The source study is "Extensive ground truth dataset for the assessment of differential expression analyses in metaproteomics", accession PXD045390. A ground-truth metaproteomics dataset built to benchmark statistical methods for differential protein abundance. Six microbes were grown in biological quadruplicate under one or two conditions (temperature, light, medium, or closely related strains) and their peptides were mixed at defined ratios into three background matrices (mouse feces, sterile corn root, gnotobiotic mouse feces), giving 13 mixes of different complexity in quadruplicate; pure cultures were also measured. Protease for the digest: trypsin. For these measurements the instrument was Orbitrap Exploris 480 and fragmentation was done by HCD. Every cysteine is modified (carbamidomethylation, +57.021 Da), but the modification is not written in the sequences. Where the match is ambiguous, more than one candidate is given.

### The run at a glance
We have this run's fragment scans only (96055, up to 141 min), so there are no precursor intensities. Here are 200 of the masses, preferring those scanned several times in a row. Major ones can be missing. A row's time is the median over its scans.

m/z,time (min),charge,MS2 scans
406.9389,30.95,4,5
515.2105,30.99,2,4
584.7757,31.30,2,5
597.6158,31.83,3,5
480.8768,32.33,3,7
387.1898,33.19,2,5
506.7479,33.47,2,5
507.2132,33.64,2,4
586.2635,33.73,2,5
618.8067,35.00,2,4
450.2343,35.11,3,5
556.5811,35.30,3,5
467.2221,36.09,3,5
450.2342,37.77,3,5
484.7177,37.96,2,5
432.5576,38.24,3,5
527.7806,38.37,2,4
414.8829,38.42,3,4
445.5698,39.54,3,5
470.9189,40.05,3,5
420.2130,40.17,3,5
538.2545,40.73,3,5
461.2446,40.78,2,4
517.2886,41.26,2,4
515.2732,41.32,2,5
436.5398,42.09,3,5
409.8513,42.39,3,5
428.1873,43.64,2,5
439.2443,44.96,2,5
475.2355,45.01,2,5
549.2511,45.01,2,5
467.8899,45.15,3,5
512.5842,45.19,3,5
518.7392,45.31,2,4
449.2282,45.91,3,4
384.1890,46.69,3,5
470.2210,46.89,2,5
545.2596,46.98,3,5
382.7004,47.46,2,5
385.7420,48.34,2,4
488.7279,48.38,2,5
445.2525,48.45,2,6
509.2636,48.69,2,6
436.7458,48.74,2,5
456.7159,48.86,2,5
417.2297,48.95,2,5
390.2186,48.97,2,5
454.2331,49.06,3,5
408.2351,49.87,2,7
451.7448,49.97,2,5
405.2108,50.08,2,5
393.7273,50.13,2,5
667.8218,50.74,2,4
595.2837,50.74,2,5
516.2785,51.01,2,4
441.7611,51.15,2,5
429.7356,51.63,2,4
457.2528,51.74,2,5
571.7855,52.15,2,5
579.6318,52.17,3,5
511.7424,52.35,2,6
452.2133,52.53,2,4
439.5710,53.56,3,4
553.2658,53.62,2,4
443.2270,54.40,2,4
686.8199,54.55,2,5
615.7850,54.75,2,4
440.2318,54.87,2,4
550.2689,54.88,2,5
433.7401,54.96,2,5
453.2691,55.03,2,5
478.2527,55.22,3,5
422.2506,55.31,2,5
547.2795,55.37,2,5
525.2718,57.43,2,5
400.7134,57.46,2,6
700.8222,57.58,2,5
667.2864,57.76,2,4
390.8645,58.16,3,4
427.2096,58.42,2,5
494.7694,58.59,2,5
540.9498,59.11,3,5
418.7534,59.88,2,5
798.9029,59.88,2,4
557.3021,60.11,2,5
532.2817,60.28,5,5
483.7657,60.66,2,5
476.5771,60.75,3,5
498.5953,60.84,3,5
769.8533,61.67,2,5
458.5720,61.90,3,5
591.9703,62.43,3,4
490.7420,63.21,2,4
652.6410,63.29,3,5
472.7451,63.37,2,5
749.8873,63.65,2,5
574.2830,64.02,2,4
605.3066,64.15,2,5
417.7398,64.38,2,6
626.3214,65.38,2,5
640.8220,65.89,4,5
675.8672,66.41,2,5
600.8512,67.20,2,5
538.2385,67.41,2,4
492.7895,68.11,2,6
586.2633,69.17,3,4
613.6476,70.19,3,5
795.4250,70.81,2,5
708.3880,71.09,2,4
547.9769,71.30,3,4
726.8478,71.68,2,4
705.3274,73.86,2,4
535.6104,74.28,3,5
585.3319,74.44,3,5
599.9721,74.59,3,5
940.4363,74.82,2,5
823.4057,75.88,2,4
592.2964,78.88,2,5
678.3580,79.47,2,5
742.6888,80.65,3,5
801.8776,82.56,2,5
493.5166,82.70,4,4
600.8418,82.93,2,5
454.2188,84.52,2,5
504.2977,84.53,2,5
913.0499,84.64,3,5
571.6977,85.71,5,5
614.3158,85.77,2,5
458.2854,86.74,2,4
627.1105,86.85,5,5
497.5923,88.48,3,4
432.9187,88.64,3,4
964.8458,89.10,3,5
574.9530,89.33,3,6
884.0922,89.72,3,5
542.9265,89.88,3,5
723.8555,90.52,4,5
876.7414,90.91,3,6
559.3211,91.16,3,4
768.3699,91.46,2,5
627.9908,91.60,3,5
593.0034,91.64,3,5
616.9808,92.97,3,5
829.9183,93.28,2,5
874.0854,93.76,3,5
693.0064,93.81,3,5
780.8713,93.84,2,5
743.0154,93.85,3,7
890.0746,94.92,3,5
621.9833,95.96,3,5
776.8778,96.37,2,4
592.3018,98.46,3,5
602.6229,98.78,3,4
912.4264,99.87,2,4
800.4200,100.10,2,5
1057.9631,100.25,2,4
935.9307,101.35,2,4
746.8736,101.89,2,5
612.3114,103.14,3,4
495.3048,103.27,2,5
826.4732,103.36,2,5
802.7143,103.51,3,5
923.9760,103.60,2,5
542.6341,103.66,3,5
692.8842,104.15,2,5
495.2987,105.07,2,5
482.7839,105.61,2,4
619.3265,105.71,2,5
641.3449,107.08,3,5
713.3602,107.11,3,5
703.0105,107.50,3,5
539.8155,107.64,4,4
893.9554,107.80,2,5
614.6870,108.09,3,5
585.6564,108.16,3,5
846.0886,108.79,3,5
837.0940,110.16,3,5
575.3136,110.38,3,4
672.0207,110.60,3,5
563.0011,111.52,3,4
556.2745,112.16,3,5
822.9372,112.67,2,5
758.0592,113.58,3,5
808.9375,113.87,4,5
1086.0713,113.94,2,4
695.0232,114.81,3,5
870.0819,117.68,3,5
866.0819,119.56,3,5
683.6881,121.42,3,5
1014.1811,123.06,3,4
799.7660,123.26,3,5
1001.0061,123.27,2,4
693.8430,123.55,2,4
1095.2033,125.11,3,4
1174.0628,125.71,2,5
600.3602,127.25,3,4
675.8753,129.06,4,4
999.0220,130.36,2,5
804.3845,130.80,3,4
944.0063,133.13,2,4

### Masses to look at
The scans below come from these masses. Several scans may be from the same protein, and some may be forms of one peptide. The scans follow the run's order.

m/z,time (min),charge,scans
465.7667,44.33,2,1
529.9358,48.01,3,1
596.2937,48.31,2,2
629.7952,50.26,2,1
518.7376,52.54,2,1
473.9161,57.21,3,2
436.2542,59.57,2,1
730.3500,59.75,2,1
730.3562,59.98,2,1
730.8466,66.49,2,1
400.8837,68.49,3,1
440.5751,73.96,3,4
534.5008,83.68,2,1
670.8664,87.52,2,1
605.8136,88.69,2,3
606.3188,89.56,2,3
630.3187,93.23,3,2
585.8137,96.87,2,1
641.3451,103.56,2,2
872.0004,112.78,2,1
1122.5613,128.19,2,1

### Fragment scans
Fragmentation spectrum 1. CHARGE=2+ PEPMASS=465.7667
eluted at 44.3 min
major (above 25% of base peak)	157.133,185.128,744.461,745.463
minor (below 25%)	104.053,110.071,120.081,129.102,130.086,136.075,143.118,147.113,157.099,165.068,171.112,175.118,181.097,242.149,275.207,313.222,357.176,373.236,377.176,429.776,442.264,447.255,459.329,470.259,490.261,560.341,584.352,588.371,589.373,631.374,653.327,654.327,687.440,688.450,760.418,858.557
Fragment annotation: 147.113 is y1 +K | 447.255 is y5 | 560.341 is y6 +I | 631.374 is y7 +A | 760.418 is y8 +E | 171.112 is b2 +AV | 129.102 is y1-18 | 130.086 is y1-17 | 143.118 is a2
Top candidate: AVEAIAASAK - 0.90

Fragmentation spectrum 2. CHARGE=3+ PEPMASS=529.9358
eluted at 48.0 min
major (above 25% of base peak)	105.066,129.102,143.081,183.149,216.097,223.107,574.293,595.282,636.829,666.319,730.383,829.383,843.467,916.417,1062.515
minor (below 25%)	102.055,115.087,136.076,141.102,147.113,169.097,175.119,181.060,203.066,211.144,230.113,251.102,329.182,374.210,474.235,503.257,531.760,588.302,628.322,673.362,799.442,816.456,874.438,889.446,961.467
Fragment annotation: 147.113 is y1 +K | 874.438 is y8 | 961.467 is y9 +S | 1062.515 is y10 +T | 531.760 is y10(2+) | 588.302 is y11(2+) +L | 636.829 is y12(2+) +P | 203.066 is b2 +SD | 129.102 is y1-18 | 628.322 is y12-17(2+) | 102.055 is E immonium
Top candidate: SDIPLTSNGEEAARK - 0.99
Probably mixed in: SQLGVAEAAGR/2 at m/z 529.78, with 175.119 is y1 | 216.097 is b2 | 329.182 is b3 | 503.257 is y5 | 574.293 is y6 | 673.362 is y7 | 730.383 is y8 | 843.467 is y9

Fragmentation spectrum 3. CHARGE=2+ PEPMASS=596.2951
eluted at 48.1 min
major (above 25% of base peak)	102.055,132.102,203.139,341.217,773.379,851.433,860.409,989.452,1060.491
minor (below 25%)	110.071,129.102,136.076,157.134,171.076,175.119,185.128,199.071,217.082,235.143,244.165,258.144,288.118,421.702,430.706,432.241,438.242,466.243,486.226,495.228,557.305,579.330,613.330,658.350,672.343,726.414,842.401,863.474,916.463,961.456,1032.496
Fragment annotation: 132.102 is y1 +L | 203.139 is y2 +A | 557.305 is b5 | 658.350 is b6 +T | 773.379 is b7 +D | 860.409 is b8 +S | 430.706 is b8(2+) | 989.452 is b9 +E | 495.228 is b9(2+) | 1060.491 is b10 +A | 185.128 is y2-18 | 842.401 is b8-18 | 421.702 is b8-18(2+) | 486.226 is b9-18(2+) | 961.456 is a9 | 1032.496 is a10 | 199.071 is internal TD-18 | 217.082 is internal TD | 288.118 is internal TGE | 102.055 is E immonium
Top candidate: IRTGETDSEAL - 0.99

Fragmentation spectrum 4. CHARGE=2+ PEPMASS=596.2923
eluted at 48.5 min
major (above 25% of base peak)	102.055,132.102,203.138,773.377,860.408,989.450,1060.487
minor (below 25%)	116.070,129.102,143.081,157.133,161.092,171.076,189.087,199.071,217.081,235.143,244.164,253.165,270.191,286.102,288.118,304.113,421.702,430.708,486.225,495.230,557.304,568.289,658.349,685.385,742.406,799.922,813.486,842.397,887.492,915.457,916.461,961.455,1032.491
The same precursor as scan 3 and at about the same time. Shared peaks include that scan's b7, b8, b8(2+), b9, b9(2+), b10, y1 and y2.
Fragment annotation: 132.102 is y1 +L | 203.138 is y2 +A | 270.191 is b2 +IR | 557.304 is b5 +TGE | 658.349 is b6 +T | 773.377 is b7 +D | 860.408 is b8 +S | 430.708 is b8(2+) | 989.450 is b9 +E | 495.230 is b9(2+) | 1060.487 is b10 +A | 253.165 is b2-17 | 842.397 is b8-18 | 421.702 is b8-18(2+) | 486.225 is b9-18(2+) | 961.455 is a9 | 1032.491 is a10 | 189.087 is internal TD-28 | 199.071 is internal TD-18 | 217.081 is internal TD | 286.102 is internal TDS-18 | 288.118 is internal TGE | 304.113 is internal TDS | 102.055 is E immonium
Top candidate: IRTGETDSEAL - 0.90

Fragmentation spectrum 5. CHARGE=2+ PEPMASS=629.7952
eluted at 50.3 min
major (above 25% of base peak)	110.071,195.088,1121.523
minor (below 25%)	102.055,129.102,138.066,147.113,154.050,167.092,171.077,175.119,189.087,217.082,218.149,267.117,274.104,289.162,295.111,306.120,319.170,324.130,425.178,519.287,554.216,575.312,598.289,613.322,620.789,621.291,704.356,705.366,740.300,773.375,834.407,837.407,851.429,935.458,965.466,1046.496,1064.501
Fragment annotation: 175.119 is y1 +R | 319.170 is y3 +SG | 519.287 is y5 +SL | 705.366 is y6 +W | 834.407 is y7 +E | 935.458 is y8 +T | 1064.501 is y9 +E | 1121.523 is y10 +G | 195.088 is b2 +HG | 324.130 is b3 +E | 425.178 is b4 +T | 554.216 is b5 +E | 740.300 is b6 +W | 1046.496 is y9-18 | 306.120 is b3-18 | 167.092 is a2 | 620.789 is p-18(2+) | 102.055 is E immonium | 110.071 is H immonium | 621.291 is p-18(2+) M+1
Top candidate: HGETEWSLSGR - 0.99
Probably mixed in: M[+15.9949]FNFEDANKK/2 at m/z 630.29, with 147.113 is y1 | 295.111 is b2 | 575.312 is y5 | 704.356 is y6 | 851.429 is y7 | 965.466 is y8

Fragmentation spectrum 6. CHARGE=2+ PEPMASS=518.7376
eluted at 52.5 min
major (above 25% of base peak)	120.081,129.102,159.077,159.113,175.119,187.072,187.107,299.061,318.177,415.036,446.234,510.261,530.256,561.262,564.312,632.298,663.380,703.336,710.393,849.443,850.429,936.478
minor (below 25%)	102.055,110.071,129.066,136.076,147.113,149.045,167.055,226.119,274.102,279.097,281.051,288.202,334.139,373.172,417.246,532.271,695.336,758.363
Fragment annotation: 175.119 is y1 +R | 446.234 is y4 +VGD | 561.262 is y5 +D | 632.298 is y6 +A | 703.336 is y7 +A | 187.072 is b2 +GE | 334.139 is b3 +F | 159.077 is a2 | 102.055 is E immonium | 120.081 is F immonium
Top candidate: GEFAADVGDR - 0.99
Probably mixed in: VSGEVFVNGK/2 at m/z 518.27, with 147.113 is y1 | 187.107 is b2 | 318.177 is y3 | 373.172 is b4 | 417.246 is y4 | 564.312 is y5 | 663.380 is y6 | 849.443 is y8 | 936.478 is y9

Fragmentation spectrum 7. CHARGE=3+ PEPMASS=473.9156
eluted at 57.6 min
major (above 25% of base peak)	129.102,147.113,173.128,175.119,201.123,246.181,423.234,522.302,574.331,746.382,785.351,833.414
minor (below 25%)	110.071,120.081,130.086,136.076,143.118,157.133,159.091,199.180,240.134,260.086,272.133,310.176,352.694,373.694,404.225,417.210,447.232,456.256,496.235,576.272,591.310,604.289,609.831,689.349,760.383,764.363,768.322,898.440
Fragment annotation: 175.119 is y1 +R | 423.234 is y3 +TF | 522.302 is y4 +V | 609.831 is y11(2+) | 785.351 is b8 | 898.440 is b9 +I | 768.322 is b8-17 | 120.081 is F immonium
Top candidate: SNSRPDAGIVTFR - 0.90

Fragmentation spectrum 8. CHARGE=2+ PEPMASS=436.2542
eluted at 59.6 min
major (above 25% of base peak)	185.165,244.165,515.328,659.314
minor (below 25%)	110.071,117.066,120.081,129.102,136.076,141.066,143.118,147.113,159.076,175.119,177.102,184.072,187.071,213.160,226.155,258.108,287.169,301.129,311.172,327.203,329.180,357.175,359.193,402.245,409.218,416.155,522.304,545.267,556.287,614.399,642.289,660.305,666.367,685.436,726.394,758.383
Fragment annotation: 175.119 is y1 +R | 402.245 is y4 +GGL | 515.328 is y5 +I | 614.399 is y6 +V | 685.436 is y7 +A | 187.071 is b2 +AD | 258.108 is b3 +A | 357.175 is b4 +V | 159.076 is a2 | 329.180 is a4
Top candidate: ADAVIGGLR - 0.99
Probably mixed in: LVNWDPK/2 at m/z 436.24, with 147.113 is y1 | 213.160 is b2 | 244.165 is y2 | 327.203 is b3 | 359.193 is y3 | 545.267 is y4 | 659.314 is y5 | 758.383 is y6

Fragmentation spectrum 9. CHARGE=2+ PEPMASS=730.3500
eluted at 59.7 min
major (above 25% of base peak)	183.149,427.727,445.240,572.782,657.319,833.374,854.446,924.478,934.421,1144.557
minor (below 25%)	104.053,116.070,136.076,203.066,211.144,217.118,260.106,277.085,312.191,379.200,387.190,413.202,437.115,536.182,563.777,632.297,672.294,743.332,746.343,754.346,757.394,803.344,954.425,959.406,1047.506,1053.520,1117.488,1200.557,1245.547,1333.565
Compared with scan 2, this peptide measures about 128.10 Da lighter. The peaks in common include that scan's b2. Shifted by that mass, divided by the ion's charge: scan 2's y8 to 746.343 (y7 here), y9 to 833.374 (y8 here), y10 to 934.421 (y9 here), y12(2+) to 572.782 (y11(2+) here).
Fragment annotation: 632.297 is y6 | 746.343 is y7 +N | 833.374 is y8 +S | 934.421 is y9 +T | 1047.506 is y10 +L | 1144.557 is y11 +P | 572.782 is y11(2+) | 203.066 is b2 +SD | 413.202 is b4 +IP | 563.777 is y11-18(2+) | 312.191 is internal PLT
Top candidate: SDIPLTSNGEEAAR - 0.90
Probably mixed in: RDDDAVATDMTAAPPAASQQR/3 at m/z 729.67, with 672.294 is b6 | 743.332 is b7 | 757.394 is y7 | 854.446 is y8 | 959.406 is b9 | 1333.565 is b13

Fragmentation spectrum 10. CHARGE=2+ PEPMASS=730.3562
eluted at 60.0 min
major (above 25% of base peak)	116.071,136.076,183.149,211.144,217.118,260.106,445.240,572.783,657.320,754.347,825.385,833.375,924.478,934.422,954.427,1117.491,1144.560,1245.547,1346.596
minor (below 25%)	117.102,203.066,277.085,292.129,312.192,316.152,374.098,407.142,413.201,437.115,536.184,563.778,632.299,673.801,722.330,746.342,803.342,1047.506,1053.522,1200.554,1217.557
The same precursor as scan 9 and at about the same time. The peaks in common include scan 9's b4, y6, y7, y8, y9, y10, y11 and y11(2+).
Fragment annotation: 632.299 is y6 | 746.342 is y7 +N | 833.375 is y8 +S | 934.422 is y9 +T | 1047.506 is y10 +L | 1144.560 is y11 +P | 572.783 is y11(2+) | 203.066 is b2 +SD | 316.152 is b3 +I | 413.201 is b4 +P | 563.778 is y11-18(2+) | 312.192 is internal PLT
Top candidate: SDIPLTSNGEEAAR - 0.99
Probably mixed in: VCM[+15.9949]EPGIPDPNSK/2 at m/z 730.33, with 260.106 is b2 | 407.142 is b3 | 445.240 is y4 | 536.184 is b4 | 657.320 is y6 | 803.342 is b7 | 924.478 is y9 | 1053.522 is y10 | 1200.554 is y11

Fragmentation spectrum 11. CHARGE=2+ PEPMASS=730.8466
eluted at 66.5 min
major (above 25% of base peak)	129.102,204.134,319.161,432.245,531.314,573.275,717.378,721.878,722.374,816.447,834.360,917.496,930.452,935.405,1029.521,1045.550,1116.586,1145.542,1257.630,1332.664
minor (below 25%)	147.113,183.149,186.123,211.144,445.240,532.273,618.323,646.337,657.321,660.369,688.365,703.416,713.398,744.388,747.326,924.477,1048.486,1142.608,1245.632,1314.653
Relative to scan 10, this peptide measures about 0.98 Da heavier. Shifted by that mass: that scan's y7 to 747.326, y8 to 834.360, y9 to 935.405, y10 to 1048.486, y11 to 1145.542.
Fragment annotation: 747.326 is y7 | 834.360 is y8 +S | 935.405 is y9 +T | 1048.486 is y10 +L | 1145.542 is y11 +P | 573.275 is y11(2+)
Top candidate: SDIPLTSN[+0.9840]GEEAAR - 0.75

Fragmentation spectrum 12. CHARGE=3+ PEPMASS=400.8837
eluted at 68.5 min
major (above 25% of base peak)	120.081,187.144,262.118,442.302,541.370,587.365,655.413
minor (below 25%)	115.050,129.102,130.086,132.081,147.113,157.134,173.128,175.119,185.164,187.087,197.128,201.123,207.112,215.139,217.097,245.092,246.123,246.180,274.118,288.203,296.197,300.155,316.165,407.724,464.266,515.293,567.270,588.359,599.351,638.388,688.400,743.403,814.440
Fragment annotation: 175.119 is y1 +R | 515.293 is y4 +PKD | 743.403 is y6 +DL | 814.440 is y7 +A | 407.724 is y7(2+) | 464.266 is y8(2+) +I | 274.118 is b2 +SW | 246.123 is a2
Top candidate: SWIADLPKDR - 0.99

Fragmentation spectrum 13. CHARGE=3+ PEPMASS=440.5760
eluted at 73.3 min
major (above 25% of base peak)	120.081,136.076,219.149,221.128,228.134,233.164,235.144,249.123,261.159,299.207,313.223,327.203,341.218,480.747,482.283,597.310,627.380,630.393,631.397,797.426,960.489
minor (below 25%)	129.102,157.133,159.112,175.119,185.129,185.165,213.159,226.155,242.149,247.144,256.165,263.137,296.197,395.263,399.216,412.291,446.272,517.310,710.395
Fragment annotation: 175.119 is y1 +R | 482.283 is y4 +HAV | 597.310 is y5 +D | 710.395 is y6 +I | 797.426 is y7 +S | 399.216 is y7(2+) | 960.489 is y8 +Y | 480.747 is y8(2+) | 261.159 is b2 +IF | 233.164 is a2 | 120.081 is F immonium | 136.076 is Y immonium
Top candidate: IFVYSIDHAVR - 0.99

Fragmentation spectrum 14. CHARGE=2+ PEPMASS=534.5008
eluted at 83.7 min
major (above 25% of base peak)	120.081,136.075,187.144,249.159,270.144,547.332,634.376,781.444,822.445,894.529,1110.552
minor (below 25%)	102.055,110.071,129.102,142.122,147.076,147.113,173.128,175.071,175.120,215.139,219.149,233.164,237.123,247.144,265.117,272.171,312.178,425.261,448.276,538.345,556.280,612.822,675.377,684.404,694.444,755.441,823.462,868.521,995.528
Fragment annotation: nothing assigned
Top candidate: no peptide assigned

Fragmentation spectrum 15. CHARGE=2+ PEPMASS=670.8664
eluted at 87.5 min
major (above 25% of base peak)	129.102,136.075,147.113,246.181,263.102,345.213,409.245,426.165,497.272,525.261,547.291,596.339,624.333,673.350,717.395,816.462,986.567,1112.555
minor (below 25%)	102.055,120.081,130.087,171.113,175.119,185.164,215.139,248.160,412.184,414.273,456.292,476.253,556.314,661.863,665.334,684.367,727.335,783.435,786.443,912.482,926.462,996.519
Fragment annotation: nothing assigned
Top candidate: no confident match

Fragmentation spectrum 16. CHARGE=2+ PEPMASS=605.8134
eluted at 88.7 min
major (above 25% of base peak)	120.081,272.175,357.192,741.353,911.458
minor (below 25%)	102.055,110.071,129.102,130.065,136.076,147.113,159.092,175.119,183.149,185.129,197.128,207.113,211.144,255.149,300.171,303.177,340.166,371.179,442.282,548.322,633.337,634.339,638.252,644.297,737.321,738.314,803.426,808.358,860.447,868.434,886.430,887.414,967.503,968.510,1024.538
Fragment annotation: 175.119 is y1 +R | 303.177 is y3 +GA | 644.297 is y6 +PED | 741.353 is y7 +P | 371.179 is y7(2+) | 911.458 is y9 +GL | 1024.538 is y10 +L | 300.171 is b2 +WL | 357.192 is b3 +G | 272.175 is a2 | 183.149 is internal LP-28 | 211.144 is internal LP | 102.055 is E immonium | 159.092 is W immonium
Top candidate: WLGLPPEDGAR - 0.99
Probably mixed in: DGGHDGVVAFGGGSGLDLGK/3 at m/z 605.63, with 147.113 is y1 | 638.252 is b7 | 737.321 is b8 | 803.426 is y9 | 808.358 is b9 | 860.447 is y10

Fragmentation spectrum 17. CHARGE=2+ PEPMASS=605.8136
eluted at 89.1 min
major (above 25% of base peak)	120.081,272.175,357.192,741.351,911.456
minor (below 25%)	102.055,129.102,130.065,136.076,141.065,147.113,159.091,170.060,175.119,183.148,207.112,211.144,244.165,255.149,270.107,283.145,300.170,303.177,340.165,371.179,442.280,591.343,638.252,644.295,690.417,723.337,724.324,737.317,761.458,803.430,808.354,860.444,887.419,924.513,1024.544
The same precursor as scan 16 and at about the same time. Shared peaks include that scan's b3, y1, y3, y6, y7, y7(2+), y9 and y10.
Fragment annotation: 175.119 is y1 +R | 303.177 is y3 +GA | 644.295 is y6 +PED | 741.351 is y7 +P | 371.179 is y7(2+) | 911.456 is y9 +GL | 1024.544 is y10 +L | 300.170 is b2 +WL | 357.192 is b3 +G | 723.337 is y7-18 | 724.324 is y7-17 | 272.175 is a2 | 183.148 is internal LP-28 | 211.144 is internal LP | 102.055 is E immonium | 159.091 is W immonium
Top candidate: WLGLPPEDGAR - 0.99
Probably mixed in: DGGHDGVVAFGGGSGLDLGK/3 at m/z 605.63, with 147.113 is y1 | 638.252 is b7 | 737.317 is b8 | 808.354 is b9 | 860.444 is y10

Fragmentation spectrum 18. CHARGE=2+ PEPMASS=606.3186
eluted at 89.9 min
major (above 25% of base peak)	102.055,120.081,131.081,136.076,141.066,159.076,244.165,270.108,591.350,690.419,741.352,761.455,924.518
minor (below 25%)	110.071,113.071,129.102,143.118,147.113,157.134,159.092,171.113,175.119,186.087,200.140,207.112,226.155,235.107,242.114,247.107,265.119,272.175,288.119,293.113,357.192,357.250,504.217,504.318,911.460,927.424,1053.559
Fragment annotation: 147.113 is y1 +K | 244.165 is y2 +P | 357.250 is y3 +L | 504.318 is y4 +F | 591.350 is y5 +S | 690.419 is y6 +V | 761.455 is y7 +A | 924.518 is y8 +Y | 1053.559 is y9 +E | 159.076 is b2 +GT | 288.119 is b3 +E | 129.102 is y1-18 | 226.155 is y2-18 | 141.066 is b2-18 | 270.108 is b3-18 | 131.081 is a2 | 143.118 is internal AV-28 | 171.113 is internal AV | 207.112 is internal YA-28 | 235.107 is internal YA | 265.119 is internal EY-28 | 293.113 is internal EY | 102.055 is E immonium | 120.081 is F immonium | 136.076 is Y immonium
Top candidate: GTEYAVSFLPK - 0.99

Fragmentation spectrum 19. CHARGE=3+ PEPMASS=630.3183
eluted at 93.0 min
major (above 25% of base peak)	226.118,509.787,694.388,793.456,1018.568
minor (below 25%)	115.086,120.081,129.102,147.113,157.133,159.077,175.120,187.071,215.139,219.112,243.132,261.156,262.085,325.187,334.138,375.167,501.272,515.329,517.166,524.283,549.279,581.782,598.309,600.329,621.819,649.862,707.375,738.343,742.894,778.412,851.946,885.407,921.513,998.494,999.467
Relative to scan 6, this peptide measures about 852.47 Da heavier. The peaks in common include that scan's b2, b3 and y1.
Fragment annotation: 175.120 is y1 +R | 515.329 is y5 | 600.329 is y12(2+) | 649.862 is y13(2+) +V | 707.375 is y14(2+) +D | 742.894 is y15(2+) +A | 778.412 is y16(2+) +A | 851.946 is y17(2+) +F | 187.071 is b2 +GE | 334.138 is b3 +F | 159.077 is a2 | 120.081 is F immonium
Top candidate: GEFAADVGDRADAVIGGLR - 0.90
Probably mixed in: EIPQVGLTTFR/2 at m/z 630.85, with 243.132 is b2 | 524.283 is y4 | 694.388 is y6 | 793.456 is y7 | 921.513 is y8 | 1018.568 is y9

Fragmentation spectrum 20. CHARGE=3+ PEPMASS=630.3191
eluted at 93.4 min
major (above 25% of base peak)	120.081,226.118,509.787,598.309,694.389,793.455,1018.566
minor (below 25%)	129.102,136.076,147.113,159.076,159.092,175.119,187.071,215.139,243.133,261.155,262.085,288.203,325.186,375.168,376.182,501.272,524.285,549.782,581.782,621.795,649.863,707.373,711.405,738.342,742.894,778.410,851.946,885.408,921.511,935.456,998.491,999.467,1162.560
Same precursor as scan 19 and at about the same time. Shared peaks include scan 19's b2, y1, y13(2+), y14(2+), y15(2+), y16(2+) and y17(2+).
Fragment annotation: 175.119 is y1 +R | 288.203 is y2 +L | 649.863 is y13(2+) | 707.373 is y14(2+) +D | 742.894 is y15(2+) +A | 778.410 is y16(2+) +A | 851.946 is y17(2+) +F | 187.071 is b2 +GE | 159.076 is a2 | 120.081 is F immonium
Top candidate: GEFAADVGDRADAVIGGLR - 0.90
Probably mixed in: EIPQVGLTTFR/2 at m/z 630.85, with 243.133 is b2 | 524.285 is y4 | 694.389 is y6 | 793.455 is y7 | 921.511 is y8 | 1018.566 is y9

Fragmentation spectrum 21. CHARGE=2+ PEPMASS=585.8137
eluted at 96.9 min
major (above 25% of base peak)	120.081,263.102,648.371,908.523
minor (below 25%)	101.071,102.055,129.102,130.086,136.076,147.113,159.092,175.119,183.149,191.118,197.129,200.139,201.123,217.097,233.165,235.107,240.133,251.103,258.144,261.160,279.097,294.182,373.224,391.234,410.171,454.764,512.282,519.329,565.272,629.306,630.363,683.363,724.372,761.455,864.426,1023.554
Fragment annotation: 147.113 is y1 +K | 294.182 is y2 +F | 391.234 is y3 +P | 519.329 is y4 +K | 279.097 is b2 +YD | 129.102 is y1-18 | 130.086 is y1-17 | 373.224 is y3-18 | 251.103 is a2 | 120.081 is F immonium | 136.076 is Y immonium
Top candidate: YDSKTGKPFK - 0.85

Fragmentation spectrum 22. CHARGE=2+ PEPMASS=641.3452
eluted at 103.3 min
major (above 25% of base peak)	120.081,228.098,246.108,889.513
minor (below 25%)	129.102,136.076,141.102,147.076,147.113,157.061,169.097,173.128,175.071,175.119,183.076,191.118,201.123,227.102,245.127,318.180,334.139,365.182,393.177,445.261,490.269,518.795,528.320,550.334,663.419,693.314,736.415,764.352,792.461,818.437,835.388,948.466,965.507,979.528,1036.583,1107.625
Fragment annotation: 175.119 is y1 +R | 550.334 is y4 +YLV | 663.419 is y5 +I | 792.461 is y6 +E | 889.513 is y7 +P | 445.261 is y7(2+) | 1036.583 is y8 +F | 518.795 is y8(2+) | 1107.625 is y9 +A | 175.071 is b2 +SS | 246.108 is b3 +A | 393.177 is b4 +F | 157.061 is b2-18 | 228.098 is b3-18 | 147.076 is a2 | 365.182 is a4 | 227.102 is internal PE | 245.127 is internal FP | 120.081 is F immonium | 136.076 is Y immonium
Top candidate: SSAFPEIYLVR - 0.99
Probably mixed in: DAFLAAWCTAR/2 at m/z 641.31, with 334.139 is b3 | 693.314 is y5 | 764.352 is y6 | 835.388 is y7 | 948.466 is y8

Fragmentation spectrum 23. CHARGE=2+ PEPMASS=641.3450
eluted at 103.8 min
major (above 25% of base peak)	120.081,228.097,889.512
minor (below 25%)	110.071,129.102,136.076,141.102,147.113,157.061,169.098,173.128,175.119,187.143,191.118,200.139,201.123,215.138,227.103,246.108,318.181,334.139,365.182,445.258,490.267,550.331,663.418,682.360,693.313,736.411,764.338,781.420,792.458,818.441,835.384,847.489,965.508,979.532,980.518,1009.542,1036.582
The same precursor as scan 22 and at about the same time. The peaks in common include that scan's b3, y1, y4, y5, y6, y7, y7(2+) and y8.
Fragment annotation: 175.119 is y1 +R | 550.331 is y4 +YLV | 663.418 is y5 +I | 792.458 is y6 +E | 889.512 is y7 +P | 445.258 is y7(2+) | 1036.582 is y8 +F | 246.108 is b3 +SSA | 157.061 is b2-18 | 228.097 is b3-18 | 227.103 is internal PE | 120.081 is F immonium | 136.076 is Y immonium
Top candidate: SSAFPEIYLVR - 0.99

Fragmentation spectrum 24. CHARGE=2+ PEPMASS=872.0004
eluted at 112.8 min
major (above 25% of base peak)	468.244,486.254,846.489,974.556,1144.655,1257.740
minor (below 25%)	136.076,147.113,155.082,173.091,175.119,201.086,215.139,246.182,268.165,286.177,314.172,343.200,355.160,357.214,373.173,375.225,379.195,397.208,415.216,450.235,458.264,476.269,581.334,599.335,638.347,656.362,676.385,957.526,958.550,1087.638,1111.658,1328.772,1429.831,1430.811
Fragment annotation: 147.113 is y1 +K | 246.182 is y2 +V | 375.225 is y3 +E | 476.269 is y4 +T | 676.385 is y6 +TV | 846.489 is y8 +GL | 974.556 is y9 +Q | 1087.638 is y10 +I | 1144.655 is y11 +G | 1257.740 is y12 +I | 1328.772 is y13 +A | 1429.831 is y14 +T | 201.086 is b2 +EA | 314.172 is b3 +L | 415.216 is b4 +T | 486.254 is b5 +A | 599.335 is b6 +I | 656.362 is b7 +G | 357.214 is y3-18 | 458.264 is y4-18 | 957.526 is y9-17 | 397.208 is b4-18 | 468.244 is b5-18 | 581.334 is b6-18 | 638.347 is b7-18 | 173.091 is a2 | 286.177 is a3 | 215.139 is internal LT | 343.200 is internal TAIG
Top candidate: EALTAIGIQGLTVTEVK - 0.99

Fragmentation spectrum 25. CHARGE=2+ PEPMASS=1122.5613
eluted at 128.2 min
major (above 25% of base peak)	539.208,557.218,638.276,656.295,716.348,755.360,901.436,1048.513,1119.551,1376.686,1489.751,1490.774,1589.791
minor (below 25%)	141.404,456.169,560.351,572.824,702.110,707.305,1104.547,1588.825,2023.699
Fragment annotation: 716.348 is y6 | 901.436 is y8 +NA | 1048.513 is y9 +F | 1119.551 is y10 +A | 1376.686 is y13 +GSL | 1489.751 is y14 +L | 1588.825 is y15 +V | 456.169 is b5 | 557.218 is b6 +T | 656.295 is b7 +V | 755.360 is b8 +V | 539.208 is b6-18 | 638.276 is b7-18
Top candidate: [-17.0265]-QSGAETVVLGSLAFNAPSLDER - 0.90

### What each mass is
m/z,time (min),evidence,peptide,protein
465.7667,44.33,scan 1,AVEAIAASAK,glnK
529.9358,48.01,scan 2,SDIPLTSNGEEAARK,gpmB1
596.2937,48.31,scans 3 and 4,IRTGETDSEAL,glnK
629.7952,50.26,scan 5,HGETEWSLSGR,gpmB1
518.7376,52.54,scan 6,GEFAADVGDR,gpmB1
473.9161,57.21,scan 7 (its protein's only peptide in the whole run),SNSRPDAGIVTFR,MaoC dehydratase family protein (Q1M7L1) (rests on one peptide)
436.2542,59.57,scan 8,ADAVIGGLR,gpmB1
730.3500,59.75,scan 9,SDIPLTSNGEEAAR,gpmB1
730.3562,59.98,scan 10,SDIPLTSNGEEAAR,gpmB1
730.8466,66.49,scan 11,SDIPLTSN[+0.9840]GEEAAR (uncertain),"gpmB1, if the peptide is right"
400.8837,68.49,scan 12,SWIADLPKDR,D-allulose-6-phosphate 3-epimerase (Q1M570)
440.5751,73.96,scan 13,IFVYSIDHAVR,glnK
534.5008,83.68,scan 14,unassigned,-
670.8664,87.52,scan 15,unassigned,-
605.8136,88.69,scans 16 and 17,WLGLPPEDGAR,gpmB1
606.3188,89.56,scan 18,GTEYAVSFLPK,glnK
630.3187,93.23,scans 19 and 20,GEFAADVGDRADAVIGGLR,gpmB1
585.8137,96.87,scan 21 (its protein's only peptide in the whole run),YDSKTGKPFK,DUF3854 domain-containing protein (A0AB38UFN6) (rests on one peptide)
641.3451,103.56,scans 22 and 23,SSAFPEIYLVR,gpmB1
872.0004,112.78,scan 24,EALTAIGIQGLTVTEVK,glnK
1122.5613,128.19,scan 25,[-17.0265]-QSGAETVVLGSLAFNAPSLDER,D-allulose-6-phosphate 3-epimerase (Q1M570)

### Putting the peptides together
- Scans 1, 3, 4, 13, 18 and 24: 5 peptides of Nitrogen regulatory protein P-II (glnK, Q1MAI9, Rhizobium johnstonii). These scans cover residues 18-34, 48-58, 73-82 and 91-112 of its 112 residues.
- Scans 2, 5, 6, 8, 9, 10, 16, 17, 19, 20, 22 and 23: 8 peptides of Phosphoglycerate mutase (gpmB1, Q1MKQ3, Rhizobium johnstonii). These scans cover residues 2-23, 28-42, 115-133 and 155-165 of its 193 residues. Scan 11 may belong here too.
- Scans 12 and 25: 2 peptides of D-allulose-6-phosphate 3-epimerase (pRL120033, Q1M570, Rhizobium johnstonii). These scans cover residues 7-16 and 205-226 of its 233 residues.